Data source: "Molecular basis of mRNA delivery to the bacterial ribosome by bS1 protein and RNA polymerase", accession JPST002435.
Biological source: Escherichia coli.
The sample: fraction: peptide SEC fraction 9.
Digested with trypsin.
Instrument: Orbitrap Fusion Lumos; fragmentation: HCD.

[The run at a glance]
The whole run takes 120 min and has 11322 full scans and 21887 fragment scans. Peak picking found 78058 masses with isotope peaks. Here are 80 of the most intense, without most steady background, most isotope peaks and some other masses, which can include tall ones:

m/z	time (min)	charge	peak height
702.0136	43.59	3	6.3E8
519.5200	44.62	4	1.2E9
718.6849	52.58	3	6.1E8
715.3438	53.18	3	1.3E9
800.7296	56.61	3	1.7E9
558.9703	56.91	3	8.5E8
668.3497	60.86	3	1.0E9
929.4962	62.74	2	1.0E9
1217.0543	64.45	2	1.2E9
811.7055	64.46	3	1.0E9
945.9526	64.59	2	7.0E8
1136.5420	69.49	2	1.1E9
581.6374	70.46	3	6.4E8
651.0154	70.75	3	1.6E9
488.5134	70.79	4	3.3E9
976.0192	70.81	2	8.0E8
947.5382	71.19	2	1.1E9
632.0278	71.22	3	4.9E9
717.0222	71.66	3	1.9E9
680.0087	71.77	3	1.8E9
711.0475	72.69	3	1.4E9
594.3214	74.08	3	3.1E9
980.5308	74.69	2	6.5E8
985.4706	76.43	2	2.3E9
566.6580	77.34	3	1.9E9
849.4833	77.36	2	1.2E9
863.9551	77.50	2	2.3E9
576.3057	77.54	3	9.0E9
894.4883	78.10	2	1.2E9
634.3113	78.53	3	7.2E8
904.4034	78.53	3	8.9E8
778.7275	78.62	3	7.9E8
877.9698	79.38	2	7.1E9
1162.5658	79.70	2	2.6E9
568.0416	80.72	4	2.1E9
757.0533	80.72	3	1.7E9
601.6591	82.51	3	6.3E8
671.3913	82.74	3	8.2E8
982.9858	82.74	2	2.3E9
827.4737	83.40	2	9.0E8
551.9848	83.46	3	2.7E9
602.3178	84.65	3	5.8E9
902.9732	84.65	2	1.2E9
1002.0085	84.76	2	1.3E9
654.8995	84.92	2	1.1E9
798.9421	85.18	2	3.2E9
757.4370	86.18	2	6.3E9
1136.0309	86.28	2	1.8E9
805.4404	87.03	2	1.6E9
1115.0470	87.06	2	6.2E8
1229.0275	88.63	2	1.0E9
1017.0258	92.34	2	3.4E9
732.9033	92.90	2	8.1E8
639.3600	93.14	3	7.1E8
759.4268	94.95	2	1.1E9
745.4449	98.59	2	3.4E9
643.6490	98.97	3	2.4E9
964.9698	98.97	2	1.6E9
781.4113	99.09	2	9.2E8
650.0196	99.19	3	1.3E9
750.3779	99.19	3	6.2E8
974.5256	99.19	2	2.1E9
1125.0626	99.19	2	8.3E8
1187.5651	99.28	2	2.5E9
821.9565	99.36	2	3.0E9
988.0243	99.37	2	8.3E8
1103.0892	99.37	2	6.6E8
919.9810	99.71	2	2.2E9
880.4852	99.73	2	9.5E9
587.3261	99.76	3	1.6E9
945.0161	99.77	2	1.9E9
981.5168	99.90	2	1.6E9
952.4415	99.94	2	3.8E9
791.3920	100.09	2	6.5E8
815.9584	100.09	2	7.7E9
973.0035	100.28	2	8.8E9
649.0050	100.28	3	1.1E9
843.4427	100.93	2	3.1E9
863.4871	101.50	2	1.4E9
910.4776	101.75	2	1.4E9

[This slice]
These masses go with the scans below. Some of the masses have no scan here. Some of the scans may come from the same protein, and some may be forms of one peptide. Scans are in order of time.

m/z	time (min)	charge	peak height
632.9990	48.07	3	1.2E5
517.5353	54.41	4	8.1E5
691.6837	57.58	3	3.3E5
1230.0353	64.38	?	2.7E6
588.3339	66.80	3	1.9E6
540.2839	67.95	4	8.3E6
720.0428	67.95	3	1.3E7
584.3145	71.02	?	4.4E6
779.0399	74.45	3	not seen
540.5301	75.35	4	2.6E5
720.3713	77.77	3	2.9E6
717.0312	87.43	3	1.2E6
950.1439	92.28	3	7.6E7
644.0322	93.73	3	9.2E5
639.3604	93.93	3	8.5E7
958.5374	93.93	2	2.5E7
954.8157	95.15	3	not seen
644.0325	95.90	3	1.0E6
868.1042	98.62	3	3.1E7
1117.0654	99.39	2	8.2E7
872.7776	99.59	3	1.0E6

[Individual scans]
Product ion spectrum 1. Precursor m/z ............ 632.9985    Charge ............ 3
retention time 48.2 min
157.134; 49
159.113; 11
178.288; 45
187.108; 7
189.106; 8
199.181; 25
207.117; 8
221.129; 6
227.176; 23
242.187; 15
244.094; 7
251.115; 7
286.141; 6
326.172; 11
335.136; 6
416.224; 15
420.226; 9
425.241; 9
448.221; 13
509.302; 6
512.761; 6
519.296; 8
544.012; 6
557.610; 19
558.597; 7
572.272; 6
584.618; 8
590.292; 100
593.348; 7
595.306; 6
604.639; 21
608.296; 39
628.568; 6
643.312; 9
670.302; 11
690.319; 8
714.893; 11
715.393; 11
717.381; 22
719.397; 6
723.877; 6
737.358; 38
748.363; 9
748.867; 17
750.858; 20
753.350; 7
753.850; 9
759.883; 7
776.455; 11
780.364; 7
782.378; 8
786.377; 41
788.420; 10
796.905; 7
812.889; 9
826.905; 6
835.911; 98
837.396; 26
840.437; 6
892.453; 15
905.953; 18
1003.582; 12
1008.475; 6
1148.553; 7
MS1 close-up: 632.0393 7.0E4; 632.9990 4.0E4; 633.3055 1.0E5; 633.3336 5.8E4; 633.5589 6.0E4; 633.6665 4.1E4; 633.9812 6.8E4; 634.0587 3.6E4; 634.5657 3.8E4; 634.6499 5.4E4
Interpreted peaks: 199.181 -> a(2); 227.176 -> b(2); 557.610 -> y(14)(3+); 595.306 -> y(15)(3+); 643.312 -> y(10)(2+); 670.302 -> y(5); 750.858 -> y(12)(2+); 786.377 -> y(13)(2+); 826.905 -> y(14)-18(2+); 835.911 -> y(14)(2+); 892.453 -> y(15)(2+); 1148.553 -> y(9)
Leading candidate: LLVANTHDHILC(+57.02)FSSR(+14.02)
Est. probability: 0.30
Competing matches: LLVANTHD(+14.02)HILC(+57.02)FSSR (prob. 0.10); none of these (prob. 0.60)
Source protein: DNA gyrase subunit A (gyrA, P0AES4), if the peptide is right

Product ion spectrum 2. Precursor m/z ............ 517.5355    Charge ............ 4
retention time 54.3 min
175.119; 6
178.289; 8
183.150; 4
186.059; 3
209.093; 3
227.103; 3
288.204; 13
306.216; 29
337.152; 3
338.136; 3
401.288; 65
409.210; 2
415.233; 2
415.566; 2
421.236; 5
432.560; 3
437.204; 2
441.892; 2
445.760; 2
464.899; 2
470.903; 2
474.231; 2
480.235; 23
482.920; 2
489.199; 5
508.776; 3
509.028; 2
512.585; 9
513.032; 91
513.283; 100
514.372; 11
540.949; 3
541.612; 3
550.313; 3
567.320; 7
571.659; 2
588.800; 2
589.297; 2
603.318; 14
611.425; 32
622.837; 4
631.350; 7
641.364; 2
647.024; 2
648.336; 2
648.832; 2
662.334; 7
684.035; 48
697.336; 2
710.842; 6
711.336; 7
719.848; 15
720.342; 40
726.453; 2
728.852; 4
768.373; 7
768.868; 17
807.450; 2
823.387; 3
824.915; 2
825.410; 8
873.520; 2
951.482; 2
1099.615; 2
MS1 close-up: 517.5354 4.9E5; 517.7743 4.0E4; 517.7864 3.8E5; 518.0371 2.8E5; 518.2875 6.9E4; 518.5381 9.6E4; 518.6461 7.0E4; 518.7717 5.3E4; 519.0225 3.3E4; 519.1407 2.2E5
Interpreted peaks: 175.119 -> y(1); 209.093 -> b(2)-17; 227.103 -> int. PE; 288.204 -> y(2); 306.216 -> y(5)(2+); 337.152 -> b(3)-18; 338.136 -> b(3)-17; 401.288 -> y(3); 437.204 -> b(4)-17; 489.199 -> int. PEFD; 513.032 -> precursor-18(4+); 513.283 -> precursor-17(4+); 514.372 -> y(4); 550.313 -> y(9)(2+); 571.659 -> y(14)(3+); 588.800 -> b(10)-18(2+); 589.297 -> b(10)-17(2+); 611.425 -> y(5); 647.024 -> y(16)(3+); 662.334 -> b(11)-18(2+); 719.848 -> b(12)-18(2+); 720.342 -> b(12)-17(2+); 726.453 -> y(6); 728.852 -> b(12)(2+); 768.373 -> b(13)-18(2+); 768.868 -> b(13)-17(2+); 807.450 -> y(13)(2+); 823.387 -> b(7)-17; 824.915 -> b(14)-18(2+); 825.410 -> b(14)-17(2+); 873.520 -> y(7); 951.482 -> b(8)-17; 1099.615 -> y(9)
Leading candidate: QPEVKEEKPEFDPILLR
Est. probability: 0.99
Competing matches: none found
Source protein: DNA-directed RNA polymerase subunit alpha (rpoA, P0A7Z6)

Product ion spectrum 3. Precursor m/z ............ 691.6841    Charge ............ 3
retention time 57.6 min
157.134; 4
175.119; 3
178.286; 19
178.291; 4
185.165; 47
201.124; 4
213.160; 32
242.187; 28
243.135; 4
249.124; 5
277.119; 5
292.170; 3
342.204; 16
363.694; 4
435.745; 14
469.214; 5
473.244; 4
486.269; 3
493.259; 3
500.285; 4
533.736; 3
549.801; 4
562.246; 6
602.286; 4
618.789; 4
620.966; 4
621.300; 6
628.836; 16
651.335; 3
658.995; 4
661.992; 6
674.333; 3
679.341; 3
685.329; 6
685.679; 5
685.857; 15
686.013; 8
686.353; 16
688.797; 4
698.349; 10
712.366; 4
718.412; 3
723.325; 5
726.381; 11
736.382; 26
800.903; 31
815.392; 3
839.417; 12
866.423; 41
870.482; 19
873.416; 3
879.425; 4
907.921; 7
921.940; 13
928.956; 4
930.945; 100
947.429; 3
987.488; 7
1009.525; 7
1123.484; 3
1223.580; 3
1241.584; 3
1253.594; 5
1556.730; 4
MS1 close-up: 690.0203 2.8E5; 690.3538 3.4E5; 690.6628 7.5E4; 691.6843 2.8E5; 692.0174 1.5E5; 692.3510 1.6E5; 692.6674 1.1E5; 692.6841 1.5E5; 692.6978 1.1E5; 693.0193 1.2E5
Interpreted peaks: 175.119 -> y(1); 185.165 -> a(2); 213.160 -> b(2); 243.135 -> int. IE; 342.204 -> b(3); 435.745 -> y(7)(2+); 473.244 -> b(4); 493.259 -> y(8)(2+); 549.801 -> y(9)(2+); 602.286 -> b(5); 620.966 -> y(16)(3+); 621.300 -> y(16)(3+) iso1; 628.836 -> y(11)(2+); 685.329 -> b(6)-18; 685.679 -> precursor-18(3+); 685.857 -> y(12)(2+); 686.013 -> precursor-17(3+); 686.353 -> precursor-17(3+) iso1; 736.382 -> y(13)(2+); 800.903 -> y(14)(2+); 866.423 -> y(15)(2+); 870.482 -> y(7); 921.940 -> y(16)-18(2+); 930.945 -> y(16)(2+); 987.488 -> y(17)(2+)
Leading candidate: VIEMETNGTIDPEEAIRR
Est. probability: 0.99
Competing matches: none found
Source protein: DNA-directed RNA polymerase subunit alpha (rpoA, P0A7Z6)

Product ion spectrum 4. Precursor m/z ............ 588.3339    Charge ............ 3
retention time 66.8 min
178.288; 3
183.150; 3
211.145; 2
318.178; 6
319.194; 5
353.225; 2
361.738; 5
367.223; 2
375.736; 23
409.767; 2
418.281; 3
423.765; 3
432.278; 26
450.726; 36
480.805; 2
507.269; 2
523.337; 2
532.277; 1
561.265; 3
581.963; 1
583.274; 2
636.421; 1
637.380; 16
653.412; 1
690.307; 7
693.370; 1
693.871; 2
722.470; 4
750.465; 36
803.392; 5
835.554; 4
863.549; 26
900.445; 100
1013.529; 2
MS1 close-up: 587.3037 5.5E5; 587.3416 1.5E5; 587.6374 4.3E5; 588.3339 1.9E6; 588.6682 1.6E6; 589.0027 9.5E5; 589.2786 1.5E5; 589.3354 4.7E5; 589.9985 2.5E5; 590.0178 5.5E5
Interpreted peaks: 183.150 -> int. PI-28; 211.145 -> int. PI; 318.178 -> y(2); 319.194 -> b(6)(2+); 367.223 -> b(7)-17(2+); 375.736 -> b(7)(2+); 423.765 -> b(8)-17(2+); 432.278 -> b(8)(2+); 450.726 -> y(7)(2+); 480.805 -> b(9)(2+); 507.269 -> y(8)(2+); 523.337 -> b(5); 561.265 -> y(4); 583.274 -> int. PLEQD; 637.380 -> b(6); 690.307 -> y(5); 722.470 -> a(7); 750.465 -> b(7); 803.392 -> y(6); 835.554 -> a(8); 863.549 -> b(8); 900.445 -> y(7); 1013.529 -> y(8)
Leading candidate: GRPIVNLLPLEQDE(+14.02)R
Est. probability: 0.85
Competing matches: none of these (prob. 0.15)
Source protein: DNA gyrase subunit A (gyrA, P0AES4)

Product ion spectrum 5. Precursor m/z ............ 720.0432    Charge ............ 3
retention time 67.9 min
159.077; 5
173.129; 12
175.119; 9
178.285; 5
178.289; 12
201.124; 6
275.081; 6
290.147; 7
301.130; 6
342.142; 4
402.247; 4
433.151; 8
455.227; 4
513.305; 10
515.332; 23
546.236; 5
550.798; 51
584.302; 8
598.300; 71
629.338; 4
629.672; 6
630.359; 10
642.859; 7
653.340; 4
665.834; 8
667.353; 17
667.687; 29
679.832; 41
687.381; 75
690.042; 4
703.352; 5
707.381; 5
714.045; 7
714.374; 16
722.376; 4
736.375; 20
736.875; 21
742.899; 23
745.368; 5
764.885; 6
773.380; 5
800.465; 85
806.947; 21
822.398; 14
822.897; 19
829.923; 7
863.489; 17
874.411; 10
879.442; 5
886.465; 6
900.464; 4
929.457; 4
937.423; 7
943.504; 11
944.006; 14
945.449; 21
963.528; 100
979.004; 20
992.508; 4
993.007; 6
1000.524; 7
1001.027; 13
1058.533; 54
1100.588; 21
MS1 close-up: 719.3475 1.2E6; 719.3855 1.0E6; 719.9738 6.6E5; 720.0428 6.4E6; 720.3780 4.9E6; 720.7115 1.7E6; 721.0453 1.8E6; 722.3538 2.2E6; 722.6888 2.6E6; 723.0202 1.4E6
Interpreted peaks: 159.077 -> b(2); 175.119 -> y(1); 275.081 -> int. NC(+57.02); 301.130 -> int. HY; 402.247 -> y(3); 433.151 -> b(4); 515.332 -> y(4); 546.236 -> b(5); 550.798 -> y(9)(2+); 598.300 -> b(11)(2+); 629.338 -> y(16)(3+); 629.672 -> y(16)(3+) iso1; 630.359 -> y(5); 642.859 -> y(11)(2+); 667.353 -> y(17)(3+); 667.687 -> y(17)(3+) iso1; 679.832 -> b(12)(2+); 687.381 -> y(6); 707.381 -> y(12)(2+); 714.045 -> precursor-18(3+); 714.374 -> precursor-17(3+); 736.375 -> b(13)(2+); 736.875 -> b(13)(2+) iso1; 742.899 -> y(13)(2+); 745.368 -> b(7); 764.885 -> b(14)(2+); 800.465 -> y(7); 806.947 -> y(14)(2+); 822.398 -> b(15)(2+); 822.897 -> b(15)(2+) iso1; 863.489 -> y(15)(2+); 874.411 -> b(8); 943.504 -> y(16)(2+); 944.006 -> y(16)(2+) iso1; 945.449 -> b(9); 963.528 -> y(8); 992.508 -> b(18)(2+); 993.007 -> b(18)(2+) iso1; 1000.524 -> y(17)(2+); 1001.027 -> y(17)(2+) iso1; 1058.533 -> b(10); 1100.588 -> y(9)
Leading candidate: SANC(+57.02)LKAEAIHYIGDLVQR
Est. probability: 0.99
Competing matches: none found
Source protein: DNA-directed RNA polymerase subunit alpha (rpoA, P0A7Z6)

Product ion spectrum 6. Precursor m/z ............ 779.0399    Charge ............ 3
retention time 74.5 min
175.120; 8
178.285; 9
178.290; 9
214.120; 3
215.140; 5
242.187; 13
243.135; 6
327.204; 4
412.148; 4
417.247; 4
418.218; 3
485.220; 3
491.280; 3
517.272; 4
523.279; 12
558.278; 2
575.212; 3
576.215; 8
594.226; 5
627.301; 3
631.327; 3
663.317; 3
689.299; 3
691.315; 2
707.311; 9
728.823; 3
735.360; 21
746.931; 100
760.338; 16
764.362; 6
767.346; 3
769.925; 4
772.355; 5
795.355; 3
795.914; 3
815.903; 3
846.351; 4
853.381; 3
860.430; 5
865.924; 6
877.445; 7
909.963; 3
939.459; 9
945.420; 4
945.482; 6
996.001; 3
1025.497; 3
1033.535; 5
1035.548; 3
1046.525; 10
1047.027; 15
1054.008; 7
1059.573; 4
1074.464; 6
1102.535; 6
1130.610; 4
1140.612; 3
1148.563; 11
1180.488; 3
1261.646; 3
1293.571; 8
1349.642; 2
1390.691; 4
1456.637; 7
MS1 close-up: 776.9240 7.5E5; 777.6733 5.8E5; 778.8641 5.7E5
Interpreted peaks: 517.272 -> y(9)(2+); 627.301 -> y(5); 631.327 -> y(11)(2+); 735.360 -> y(20)(3+); 764.362 -> y(6); 846.351 -> b(8); 860.430 -> y(15)(2+); 877.445 -> y(7); 909.963 -> y(16)(2+); 945.420 -> b(9); 945.482 -> y(17)(2+); 1025.497 -> y(18)(2+); 1033.535 -> y(9); 1054.008 -> y(19)(2+); 1074.464 -> b(10); 1102.535 -> y(20)(2+); 1148.563 -> y(10); 1261.646 -> y(11); 1390.691 -> y(12)
Leading candidate: MPGC(+57.02)AVTEVEIDGVLHEYSTK
Est. probability: 0.99
Competing matches: none found
Source protein: DNA-directed RNA polymerase subunit alpha (rpoA, P0A7Z6)

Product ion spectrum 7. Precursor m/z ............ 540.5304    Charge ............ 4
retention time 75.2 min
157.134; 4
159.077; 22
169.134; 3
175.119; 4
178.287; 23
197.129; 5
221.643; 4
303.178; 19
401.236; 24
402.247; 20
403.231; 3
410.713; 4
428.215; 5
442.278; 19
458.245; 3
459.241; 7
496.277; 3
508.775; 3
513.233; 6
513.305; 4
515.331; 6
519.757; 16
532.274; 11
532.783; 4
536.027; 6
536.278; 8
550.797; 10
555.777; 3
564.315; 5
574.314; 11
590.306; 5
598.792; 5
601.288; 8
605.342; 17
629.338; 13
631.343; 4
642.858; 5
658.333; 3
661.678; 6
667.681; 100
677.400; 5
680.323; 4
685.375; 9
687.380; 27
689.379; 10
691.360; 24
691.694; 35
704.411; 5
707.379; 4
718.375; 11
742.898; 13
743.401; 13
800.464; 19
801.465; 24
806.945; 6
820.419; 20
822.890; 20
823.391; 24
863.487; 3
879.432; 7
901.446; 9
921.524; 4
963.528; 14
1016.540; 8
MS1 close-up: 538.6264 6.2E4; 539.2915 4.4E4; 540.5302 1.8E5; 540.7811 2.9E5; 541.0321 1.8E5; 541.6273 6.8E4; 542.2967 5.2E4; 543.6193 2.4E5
Relative to scan 5, the neutral mass is about 0.98 Da heavier. Recurring here: scan 5's y(8), y(9)(2+), y(11)(2+), y(12)(2+), y(13)(2+), y(14)(2+), y(15)(2+) and y(16)(3+). Moved by the same mass, divided by the ion's charge: scan 5's b(11)(2+) to 598.792, b(12)(2+) to 680.323, b(15)(2+) to 822.890, y(17)(3+) to 667.681.
Interpreted peaks: 159.077 -> b(2); 175.119 -> y(1); 303.178 -> y(2); 402.247 -> y(3); 515.331 -> y(4); 536.027 -> precursor-18(4+); 536.278 -> precursor-17(4+); 550.797 -> y(9)(2+); 598.792 -> b(11)(2+); 629.338 -> y(16)(3+); 642.858 -> y(11)(2+); 667.681 -> y(17)(3+); 680.323 -> b(12)(2+); 687.380 -> y(6); 691.360 -> y(18)(3+); 691.694 -> y(18)(3+) iso1; 707.379 -> y(12)(2+); 742.898 -> y(13)(2+); 743.401 -> y(13)(2+) iso1; 800.464 -> y(7); 806.945 -> y(14)(2+); 822.890 -> b(15)(2+); 823.391 -> b(15)(2+) iso1; 863.487 -> y(15)(2+); 879.432 -> b(16)(2+); 963.528 -> y(8)
Leading candidate: SAN(+0.98)C(+57.02)LKAEAIHYIGDLVQR
Est. probability: 0.98
Competing matches: none found
Source protein: DNA-directed RNA polymerase subunit alpha (rpoA, P0A7Z6)

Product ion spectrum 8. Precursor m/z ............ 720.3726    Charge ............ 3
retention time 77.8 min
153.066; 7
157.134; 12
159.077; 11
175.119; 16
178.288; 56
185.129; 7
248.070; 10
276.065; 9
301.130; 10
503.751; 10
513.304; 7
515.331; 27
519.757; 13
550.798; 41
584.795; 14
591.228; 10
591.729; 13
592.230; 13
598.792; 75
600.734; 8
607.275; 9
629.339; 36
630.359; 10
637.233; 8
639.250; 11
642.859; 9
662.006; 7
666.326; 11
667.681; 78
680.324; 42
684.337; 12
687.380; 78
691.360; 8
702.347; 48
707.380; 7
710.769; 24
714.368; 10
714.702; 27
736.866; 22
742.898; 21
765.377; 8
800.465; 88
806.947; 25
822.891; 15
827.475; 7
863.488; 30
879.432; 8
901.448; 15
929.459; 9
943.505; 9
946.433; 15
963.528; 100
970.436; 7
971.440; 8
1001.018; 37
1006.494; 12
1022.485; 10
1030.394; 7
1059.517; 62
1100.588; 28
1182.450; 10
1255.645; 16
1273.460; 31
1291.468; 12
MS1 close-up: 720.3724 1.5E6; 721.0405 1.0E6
The same neutral mass as scan 7, at another charge, but 3 min later. Recurring here: that scan's y(11)(2+), y(12)(2+), y(13)(2+), y(14)(2+), y(15)(2+), y(16)(3+), y(17)(3+) and y(18)(3+).
Interpreted peaks: 157.134 -> int. AI-28; 159.077 -> b(2); 175.119 -> y(1); 185.129 -> int. AI; 248.070 -> int. N(+0.98)C(+57.02)-28; 276.065 -> int. N(+0.98)C(+57.02); 301.130 -> int. HY; 515.331 -> y(4); 550.798 -> y(9)(2+); 598.792 -> b(11)(2+); 629.339 -> y(16)(3+); 630.359 -> y(5); 642.859 -> y(11)(2+); 667.681 -> y(17)(3+); 680.324 -> b(12)(2+); 687.380 -> y(6); 691.360 -> y(18)(3+); 707.380 -> y(12)(2+); 714.368 -> precursor-18(3+); 714.702 -> precursor-17(3+); 736.866 -> b(13)(2+); 742.898 -> y(13)(2+); 765.377 -> b(14)(2+); 800.465 -> y(7); 806.947 -> y(14)(2+); 822.891 -> b(15)(2+); 863.488 -> y(15)(2+); 879.432 -> b(16)(2+); 943.505 -> y(16)(2+); 946.433 -> b(9); 963.528 -> y(8); 1001.018 -> y(17)(2+); 1059.517 -> b(10); 1100.588 -> y(9)
Leading candidate: SAN(+0.98)C(+57.02)LKAEAIHYIGDLVQR
Est. probability: 0.99
Competing matches: none found
Source protein: DNA-directed RNA polymerase subunit alpha (rpoA, P0A7Z6)

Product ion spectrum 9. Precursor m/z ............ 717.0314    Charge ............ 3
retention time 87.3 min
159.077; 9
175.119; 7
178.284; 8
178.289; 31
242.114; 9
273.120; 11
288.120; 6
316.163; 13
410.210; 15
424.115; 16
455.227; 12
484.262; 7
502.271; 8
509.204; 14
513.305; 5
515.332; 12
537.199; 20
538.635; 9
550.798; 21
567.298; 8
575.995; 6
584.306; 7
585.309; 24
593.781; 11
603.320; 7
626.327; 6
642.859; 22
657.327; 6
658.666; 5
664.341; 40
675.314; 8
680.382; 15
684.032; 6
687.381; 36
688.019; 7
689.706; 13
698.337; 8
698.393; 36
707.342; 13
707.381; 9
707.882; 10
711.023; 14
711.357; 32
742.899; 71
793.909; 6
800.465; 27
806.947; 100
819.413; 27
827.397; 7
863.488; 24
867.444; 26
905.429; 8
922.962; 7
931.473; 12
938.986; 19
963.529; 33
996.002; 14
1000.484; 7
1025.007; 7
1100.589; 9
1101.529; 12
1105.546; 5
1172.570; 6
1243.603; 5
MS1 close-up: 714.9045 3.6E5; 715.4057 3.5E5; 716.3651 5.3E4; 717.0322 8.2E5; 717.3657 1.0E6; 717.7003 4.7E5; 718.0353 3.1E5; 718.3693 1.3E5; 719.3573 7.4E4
Compared with scan 5, the neutral mass is about 9.04 Da lighter. Shared peaks include that scan's y(8), y(9), y(9)(2+), y(11)(2+), y(12)(2+), y(13)(2+), y(14)(2+) and y(15)(2+). Moved by the same mass, divided by the ion's charge: that scan's b(4) to 424.115, b(5) to 537.199, b(11)(2+) to 593.781, b(12)(2+) to 675.314, y(16)(2+) to 938.986.
Interpreted peaks: 159.077 -> b(2); 175.119 -> y(1); 273.120 -> b(3); 424.115 -> b(4); 509.204 -> a(5); 515.332 -> y(4); 537.199 -> b(5); 550.798 -> y(9)(2+); 593.781 -> b(11)(2+); 626.327 -> y(16)(3+); 642.859 -> y(11)(2+); 664.341 -> y(17)(3+); 675.314 -> b(12)(2+); 687.381 -> y(6); 688.019 -> y(18)(3+); 707.381 -> y(12)(2+); 707.882 -> y(12)(2+) iso1; 711.023 -> precursor-18(3+); 711.357 -> precursor-17(3+); 742.899 -> y(13)(2+); 800.465 -> y(7); 806.947 -> y(14)(2+); 863.488 -> y(15)(2+); 938.986 -> y(16)(2+); 963.529 -> y(8); 996.002 -> y(17)(2+); 1100.589 -> y(9)
Leading candidate: SANC(+47.98)LKAEAIHYIGDLVQR
Est. probability: 0.90
Competing matches: none found
Source protein: DNA-directed RNA polymerase subunit alpha (rpoA, P0A7Z6)

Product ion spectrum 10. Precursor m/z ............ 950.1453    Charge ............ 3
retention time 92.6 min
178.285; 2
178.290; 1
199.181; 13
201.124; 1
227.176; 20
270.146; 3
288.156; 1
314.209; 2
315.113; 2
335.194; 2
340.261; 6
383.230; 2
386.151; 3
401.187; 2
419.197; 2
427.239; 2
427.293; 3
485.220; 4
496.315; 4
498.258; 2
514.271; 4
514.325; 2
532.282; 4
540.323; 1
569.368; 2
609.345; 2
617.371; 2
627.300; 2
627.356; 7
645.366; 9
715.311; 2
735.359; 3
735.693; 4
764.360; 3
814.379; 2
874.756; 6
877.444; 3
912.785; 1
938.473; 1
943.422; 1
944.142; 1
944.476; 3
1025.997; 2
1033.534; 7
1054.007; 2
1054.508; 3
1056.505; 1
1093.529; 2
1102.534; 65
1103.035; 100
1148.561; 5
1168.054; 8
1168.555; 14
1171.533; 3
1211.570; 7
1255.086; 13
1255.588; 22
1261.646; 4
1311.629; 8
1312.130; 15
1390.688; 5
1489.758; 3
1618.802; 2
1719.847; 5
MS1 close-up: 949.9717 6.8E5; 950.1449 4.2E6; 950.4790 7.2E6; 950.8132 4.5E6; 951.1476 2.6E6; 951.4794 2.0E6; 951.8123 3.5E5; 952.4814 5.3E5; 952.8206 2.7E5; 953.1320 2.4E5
Compared with scan 6, this peptide measures about 513.32 Da heavier. The peaks in common include scan 6's y(6), y(7), y(9), y(10), y(11), y(12), y(19)(2+) and y(20)(2+).
Interpreted peaks: 199.181 -> a(2); 201.124 -> int. LS; 227.176 -> b(2); 270.146 -> int. LSS-18; 288.156 -> int. LSS; 314.209 -> int. LLS; 315.113 -> int. PGC(+57.02); 335.194 -> y(3); 340.261 -> b(3); 386.151 -> int. PGC(+57.02)A; 419.197 -> int. LSSM; 427.293 -> b(4); 485.220 -> int. PGC(+57.02)AV; 496.315 -> b(5)-18; 498.258 -> y(4); 514.325 -> b(5); 617.371 -> a(6); 627.300 -> y(5); 627.356 -> b(6)-18; 645.366 -> b(6); 764.360 -> y(6); 874.756 -> y(24)(3+); 877.444 -> y(7); 944.142 -> precursor-18(3+); 944.476 -> precursor-17(3+); 1033.534 -> y(9); 1054.007 -> y(19)(2+); 1054.508 -> y(19)(2+) iso1; 1093.529 -> y(20)-18(2+); 1102.534 -> y(20)(2+); 1103.035 -> y(20)(2+) iso1; 1148.561 -> y(10); 1168.054 -> y(21)(2+); 1168.555 -> y(21)(2+) iso1; 1211.570 -> y(22)(2+); 1255.086 -> y(23)(2+); 1255.588 -> y(23)(2+) iso1; 1261.646 -> y(11); 1311.629 -> y(24)(2+); 1312.130 -> y(24)(2+) iso1; 1390.688 -> y(12); 1489.758 -> y(13); 1618.802 -> y(14); 1719.847 -> y(15)
Leading candidate: ILLSSMPGC(+57.02)AVTEVEIDGVLHEYSTK
Est. probability: 0.99
Competing matches: none found
Source protein: DNA-directed RNA polymerase subunit alpha (rpoA, P0A7Z6)

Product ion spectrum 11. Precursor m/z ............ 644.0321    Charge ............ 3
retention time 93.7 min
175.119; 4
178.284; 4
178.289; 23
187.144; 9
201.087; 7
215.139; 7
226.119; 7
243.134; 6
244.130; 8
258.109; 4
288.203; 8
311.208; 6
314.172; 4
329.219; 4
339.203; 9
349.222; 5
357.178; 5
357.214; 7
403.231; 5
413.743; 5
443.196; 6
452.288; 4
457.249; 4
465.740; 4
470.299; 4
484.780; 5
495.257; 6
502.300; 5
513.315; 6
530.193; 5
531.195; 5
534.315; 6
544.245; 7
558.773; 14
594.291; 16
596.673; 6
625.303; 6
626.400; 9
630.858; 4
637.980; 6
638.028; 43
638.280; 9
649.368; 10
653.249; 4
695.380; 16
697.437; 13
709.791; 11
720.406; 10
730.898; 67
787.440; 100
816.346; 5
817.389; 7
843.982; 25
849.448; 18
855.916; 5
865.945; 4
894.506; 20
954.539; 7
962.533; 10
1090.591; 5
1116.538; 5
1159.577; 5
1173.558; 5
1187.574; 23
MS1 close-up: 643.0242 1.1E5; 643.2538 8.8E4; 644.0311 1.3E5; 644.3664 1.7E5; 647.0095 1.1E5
Interpreted peaks: -
Leading candidate: no peptide assigned

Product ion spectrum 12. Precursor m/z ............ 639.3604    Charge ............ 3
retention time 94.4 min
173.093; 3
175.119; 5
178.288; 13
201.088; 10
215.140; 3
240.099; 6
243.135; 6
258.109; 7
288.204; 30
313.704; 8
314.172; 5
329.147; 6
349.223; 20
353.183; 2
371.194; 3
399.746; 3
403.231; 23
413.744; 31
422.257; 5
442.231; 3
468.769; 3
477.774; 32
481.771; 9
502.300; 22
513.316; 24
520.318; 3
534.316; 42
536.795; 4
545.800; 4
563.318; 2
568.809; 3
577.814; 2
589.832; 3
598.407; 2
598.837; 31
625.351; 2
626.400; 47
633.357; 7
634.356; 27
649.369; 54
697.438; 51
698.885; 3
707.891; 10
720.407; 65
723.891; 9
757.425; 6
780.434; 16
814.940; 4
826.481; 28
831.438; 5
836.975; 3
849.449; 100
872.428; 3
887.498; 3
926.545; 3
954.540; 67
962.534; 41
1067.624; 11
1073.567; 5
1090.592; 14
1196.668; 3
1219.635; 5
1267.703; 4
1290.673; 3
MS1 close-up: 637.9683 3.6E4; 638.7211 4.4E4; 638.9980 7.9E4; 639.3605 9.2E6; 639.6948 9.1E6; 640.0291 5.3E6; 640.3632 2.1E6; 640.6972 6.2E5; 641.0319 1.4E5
Interpreted peaks: 173.093 -> int. AT; 175.119 -> y(1); 201.088 -> int. AE; 215.140 -> int. TI; 240.099 -> int. EQ-18; 243.135 -> int. LE; 258.109 -> int. EQ; 288.204 -> y(2); 313.704 -> b(6)(2+); 314.172 -> int. LAE; 329.147 -> int. AEQ; 349.223 -> b(7)(2+); 353.183 -> int. EQL-18; 371.194 -> int. EQL; 403.231 -> y(3); 413.744 -> b(8)(2+); 442.231 -> int. LAEQ; 468.769 -> b(9)-18(2+); 477.774 -> b(9)(2+); 481.771 -> y(8)(2+); 502.300 -> y(4); 513.316 -> b(5); 534.316 -> b(10)(2+); 536.795 -> y(9)-18(2+); 545.800 -> y(9)(2+); 589.832 -> b(11)-18(2+); 598.407 -> a(6); 598.837 -> b(11)(2+); 625.351 -> b(12)-18(2+); 626.400 -> b(6); 633.357 -> precursor-18(3+); 634.356 -> b(12)(2+); 649.369 -> y(5); 697.438 -> b(7); 698.885 -> b(13)-18(2+); 707.891 -> b(13)(2+); 720.407 -> y(6); 757.425 -> b(14)(2+); 814.940 -> b(15)(2+); 826.481 -> b(8); 831.438 -> y(7)-18; 849.449 -> y(7); 926.545 -> a(9); 954.540 -> b(9); 962.534 -> y(8); 1067.624 -> b(10); 1073.567 -> y(9)-17; 1090.592 -> y(9); 1196.668 -> b(11); 1219.635 -> y(10); 1267.703 -> b(12); 1290.673 -> y(11)
Leading candidate: RAATILAEQLEAFVDLR
Est. probability: 0.99
Competing matches: none found
Source protein: DNA-directed RNA polymerase subunit alpha (rpoA, P0A7Z6)

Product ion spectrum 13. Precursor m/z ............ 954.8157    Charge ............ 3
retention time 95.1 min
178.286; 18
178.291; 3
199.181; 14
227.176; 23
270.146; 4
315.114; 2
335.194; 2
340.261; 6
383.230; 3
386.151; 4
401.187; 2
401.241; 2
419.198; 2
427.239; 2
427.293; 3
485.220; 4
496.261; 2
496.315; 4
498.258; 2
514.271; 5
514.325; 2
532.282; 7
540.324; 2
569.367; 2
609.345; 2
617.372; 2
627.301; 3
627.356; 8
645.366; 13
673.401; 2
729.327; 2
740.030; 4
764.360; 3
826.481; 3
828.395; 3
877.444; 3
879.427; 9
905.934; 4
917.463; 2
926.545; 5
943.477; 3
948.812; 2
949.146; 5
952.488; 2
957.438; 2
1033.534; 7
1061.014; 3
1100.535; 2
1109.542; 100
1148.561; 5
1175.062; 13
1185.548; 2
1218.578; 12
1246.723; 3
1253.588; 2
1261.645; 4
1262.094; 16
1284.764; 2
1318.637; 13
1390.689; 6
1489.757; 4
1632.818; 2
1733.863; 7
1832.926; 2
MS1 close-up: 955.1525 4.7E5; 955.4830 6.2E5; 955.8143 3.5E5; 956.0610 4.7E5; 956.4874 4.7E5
Relative to scan 10, this peptide measures about 14.01 Da heavier. Recurring here: scan 10's y(5), y(6), y(7), y(9), y(10), y(11), y(12) and y(13). Moved by the same mass, divided by the ion's charge: that scan's y(14) to 1632.818, y(15) to 1733.863, y(19)(2+) to 1061.014, y(20)(2+) to 1109.542, y(21)(2+) to 1175.062.
Interpreted peaks: 199.181 -> a(2); 227.176 -> b(2); 315.114 -> int. PGC(+57.02); 335.194 -> y(3); 340.261 -> b(3); 386.151 -> int. PGC(+57.02)A; 401.241 -> int. LLSS; 419.198 -> int. LSSM; 427.293 -> b(4); 485.220 -> int. PGC(+57.02)AV; 496.315 -> b(5)-18; 498.258 -> y(4); 514.325 -> b(5); 617.372 -> a(6); 627.301 -> y(5); 627.356 -> b(6)-18; 645.366 -> b(6); 764.360 -> y(6); 877.444 -> y(7); 879.427 -> y(24)(3+); 943.477 -> y(17)-18(2+); 948.812 -> precursor-18(3+); 949.146 -> precursor-17(3+); 952.488 -> y(17)(2+); 1033.534 -> y(9); 1061.014 -> y(19)(2+); 1100.535 -> y(20)-18(2+); 1109.542 -> y(20)(2+); 1148.561 -> y(10); 1175.062 -> y(21)(2+); 1218.578 -> y(22)(2+); 1253.588 -> y(23)-17(2+); 1261.645 -> y(11); 1262.094 -> y(23)(2+); 1318.637 -> y(24)(2+); 1390.689 -> y(12); 1489.757 -> y(13); 1632.818 -> y(14); 1733.863 -> y(15); 1832.926 -> y(16)
Leading candidate: ILLSSMPGC(+57.02)AVTE(+14.02)VEIDGVLHEYSTK
Est. probability: 0.90
Competing matches: none found
Source protein: DNA-directed RNA polymerase subunit alpha (rpoA, P0A7Z6)

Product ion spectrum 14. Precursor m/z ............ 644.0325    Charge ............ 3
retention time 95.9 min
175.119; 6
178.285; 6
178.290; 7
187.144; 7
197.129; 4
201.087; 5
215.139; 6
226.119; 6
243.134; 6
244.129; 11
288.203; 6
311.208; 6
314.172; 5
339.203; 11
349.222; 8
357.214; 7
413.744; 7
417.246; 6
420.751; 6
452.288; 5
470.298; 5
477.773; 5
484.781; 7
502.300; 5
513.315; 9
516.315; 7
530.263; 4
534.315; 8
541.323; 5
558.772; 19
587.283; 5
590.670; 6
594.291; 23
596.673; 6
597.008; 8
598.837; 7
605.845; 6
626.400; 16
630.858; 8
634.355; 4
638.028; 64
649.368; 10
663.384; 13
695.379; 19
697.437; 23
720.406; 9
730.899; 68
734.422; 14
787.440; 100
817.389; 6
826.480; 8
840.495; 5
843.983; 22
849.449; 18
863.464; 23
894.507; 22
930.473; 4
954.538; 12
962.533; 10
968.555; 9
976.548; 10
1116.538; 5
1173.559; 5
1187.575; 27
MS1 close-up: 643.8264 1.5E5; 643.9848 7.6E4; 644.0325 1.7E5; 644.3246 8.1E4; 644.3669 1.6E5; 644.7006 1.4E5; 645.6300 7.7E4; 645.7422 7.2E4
Interpreted peaks: -
Leading candidate: unknown

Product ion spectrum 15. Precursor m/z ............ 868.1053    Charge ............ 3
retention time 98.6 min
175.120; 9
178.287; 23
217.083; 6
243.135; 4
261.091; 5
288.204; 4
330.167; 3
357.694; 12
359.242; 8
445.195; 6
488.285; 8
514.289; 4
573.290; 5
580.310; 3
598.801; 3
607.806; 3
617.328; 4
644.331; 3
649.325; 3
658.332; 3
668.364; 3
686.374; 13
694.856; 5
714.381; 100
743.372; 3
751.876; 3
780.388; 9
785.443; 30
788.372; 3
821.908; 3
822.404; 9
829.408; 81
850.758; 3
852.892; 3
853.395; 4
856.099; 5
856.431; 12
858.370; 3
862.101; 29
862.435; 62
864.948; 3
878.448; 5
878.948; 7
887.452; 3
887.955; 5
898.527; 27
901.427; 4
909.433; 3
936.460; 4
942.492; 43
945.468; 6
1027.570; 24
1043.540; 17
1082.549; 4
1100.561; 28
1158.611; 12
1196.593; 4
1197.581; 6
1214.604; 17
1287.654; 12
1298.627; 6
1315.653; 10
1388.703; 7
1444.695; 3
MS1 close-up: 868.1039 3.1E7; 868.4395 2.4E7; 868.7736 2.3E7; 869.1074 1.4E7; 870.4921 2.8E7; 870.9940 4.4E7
Interpreted peaks: 175.120 -> y(1); 217.083 -> b(2); 243.135 -> int. IE; 261.091 -> int. EM; 288.204 -> y(2); 330.167 -> b(3); 357.694 -> y(6)(2+); 359.242 -> y(3); 445.195 -> b(4); 488.285 -> y(4); 514.289 -> b(9)(2+); 573.290 -> b(5); 598.801 -> y(11)-18(2+); 607.806 -> y(11)(2+); 617.328 -> y(5); 644.331 -> b(11)(2+); 649.325 -> y(12)-18(2+); 658.332 -> y(12)(2+); 668.364 -> b(6)-18; 686.374 -> b(6); 694.856 -> b(12)(2+); 714.381 -> y(6); 751.876 -> b(13)(2+); 780.388 -> b(14)(2+); 785.443 -> b(7); 788.372 -> y(14)(2+); 821.908 -> b(15)-18(2+); 822.404 -> b(15)-17(2+); 829.408 -> y(7); 852.892 -> y(15)(2+); 853.395 -> y(15)(2+) iso1; 862.101 -> precursor-18(3+); 862.435 -> precursor-17(3+); 878.448 -> b(16)-18(2+); 878.948 -> b(16)-17(2+); 887.452 -> b(16)(2+); 887.955 -> b(16)(2+) iso1; 898.527 -> b(8); 909.433 -> y(16)(2+); 936.460 -> b(17)-17(2+); 942.492 -> y(8); 1027.570 -> b(9); 1043.540 -> y(9); 1082.549 -> y(10)-18; 1100.561 -> y(10); 1158.611 -> b(10); 1196.593 -> y(11)-18; 1197.581 -> y(11)-17; 1214.604 -> y(11); 1287.654 -> b(11); 1298.627 -> y(12)-17; 1315.653 -> y(12); 1388.703 -> b(12); 1444.695 -> y(13)
Leading candidate: TDLDKLVIEMETNGTIDPEEAIR
Est. probability: 0.99
Competing matches: none found
Source protein: DNA-directed RNA polymerase subunit alpha (rpoA, P0A7Z6)

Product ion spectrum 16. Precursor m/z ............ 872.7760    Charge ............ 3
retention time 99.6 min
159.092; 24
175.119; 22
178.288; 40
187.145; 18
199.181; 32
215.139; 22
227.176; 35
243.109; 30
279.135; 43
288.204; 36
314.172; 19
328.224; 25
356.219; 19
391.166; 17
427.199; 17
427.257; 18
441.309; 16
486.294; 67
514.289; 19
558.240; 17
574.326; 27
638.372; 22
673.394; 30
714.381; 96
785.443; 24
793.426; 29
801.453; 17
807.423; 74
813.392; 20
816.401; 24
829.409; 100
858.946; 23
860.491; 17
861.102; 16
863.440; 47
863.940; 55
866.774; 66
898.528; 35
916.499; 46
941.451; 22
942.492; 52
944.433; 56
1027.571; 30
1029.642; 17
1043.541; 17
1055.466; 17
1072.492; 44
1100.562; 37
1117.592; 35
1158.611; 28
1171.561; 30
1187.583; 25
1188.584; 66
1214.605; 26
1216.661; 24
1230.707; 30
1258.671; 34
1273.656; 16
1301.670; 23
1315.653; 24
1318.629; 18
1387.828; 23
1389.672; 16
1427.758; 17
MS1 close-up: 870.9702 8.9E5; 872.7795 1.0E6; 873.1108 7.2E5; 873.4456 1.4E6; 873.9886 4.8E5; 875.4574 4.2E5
Against scan 15, this peptide measures about 14.01 Da heavier. Recurring here: that scan's y(2), y(6), y(7), y(8), y(9), y(10), y(11) and y(12). Shifted by that mass: scan 15's b(11) to 1301.670.
Interpreted peaks: 175.119 -> y(1); 288.204 -> y(2); 314.172 -> int. EAI; 514.289 -> b(9)(2+); 714.381 -> y(6); 785.443 -> b(7); 829.409 -> y(7); 866.774 -> precursor-18(3+); 898.528 -> b(8); 942.492 -> y(8); 1027.571 -> b(9); 1043.541 -> y(9); 1100.562 -> y(10); 1158.611 -> b(10); 1214.605 -> y(11); 1301.670 -> b(11); 1315.653 -> y(12)
Leading candidate: TDLDKLVIEME(+14.02)TNGTIDPEEAIR
Est. probability: 0.90
Competing matches: none found
Source protein: DNA-directed RNA polymerase subunit alpha (rpoA, P0A7Z6)

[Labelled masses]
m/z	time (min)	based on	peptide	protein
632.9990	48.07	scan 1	LLVANTHDHILC(+57.02)FSSR(+14.02) (only a guess)	gyrA, if the peptide is right
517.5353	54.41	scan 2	QPEVKEEKPEFDPILLR	rpoA
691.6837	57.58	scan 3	VIEMETNGTIDPEEAIRR	rpoA
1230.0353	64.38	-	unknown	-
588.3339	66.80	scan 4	GRPIVNLLPLEQDE(+14.02)R	gyrA
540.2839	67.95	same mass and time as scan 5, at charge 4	SANC(+57.02)LKAEAIHYIGDLVQR	rpoA
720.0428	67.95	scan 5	SANC(+57.02)LKAEAIHYIGDLVQR	rpoA
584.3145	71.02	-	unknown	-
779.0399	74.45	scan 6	MPGC(+57.02)AVTEVEIDGVLHEYSTK	rpoA
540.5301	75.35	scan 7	SAN(+0.98)C(+57.02)LKAEAIHYIGDLVQR	rpoA
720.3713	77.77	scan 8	SAN(+0.98)C(+57.02)LKAEAIHYIGDLVQR	rpoA
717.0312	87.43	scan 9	SANC(+47.98)LKAEAIHYIGDLVQR	rpoA
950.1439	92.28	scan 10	ILLSSMPGC(+57.02)AVTEVEIDGVLHEYSTK	rpoA
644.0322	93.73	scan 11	unknown	-
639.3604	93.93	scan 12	RAATILAEQLEAFVDLR	rpoA
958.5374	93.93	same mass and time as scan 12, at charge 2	RAATILAEQLEAFVDLR	rpoA
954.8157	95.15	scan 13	ILLSSMPGC(+57.02)AVTE(+14.02)VEIDGVLHEYSTK	rpoA
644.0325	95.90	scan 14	unknown	-
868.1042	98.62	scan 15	TDLDKLVIEMETNGTIDPEEAIR	rpoA
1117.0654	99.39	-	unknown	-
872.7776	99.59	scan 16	TDLDKLVIEME(+14.02)TNGTIDPEEAIR	rpoA

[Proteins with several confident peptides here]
- Scans 2, 3, 5, 6, 7, 8, 9, 10, 12, 13, 15 and 16: 7 peptides of DNA-directed RNA polymerase subunit alpha (rpoA, P0A7Z6). These scans cover residues 46-71, 196-235, 239-255 and 266-284 of its 329 residues.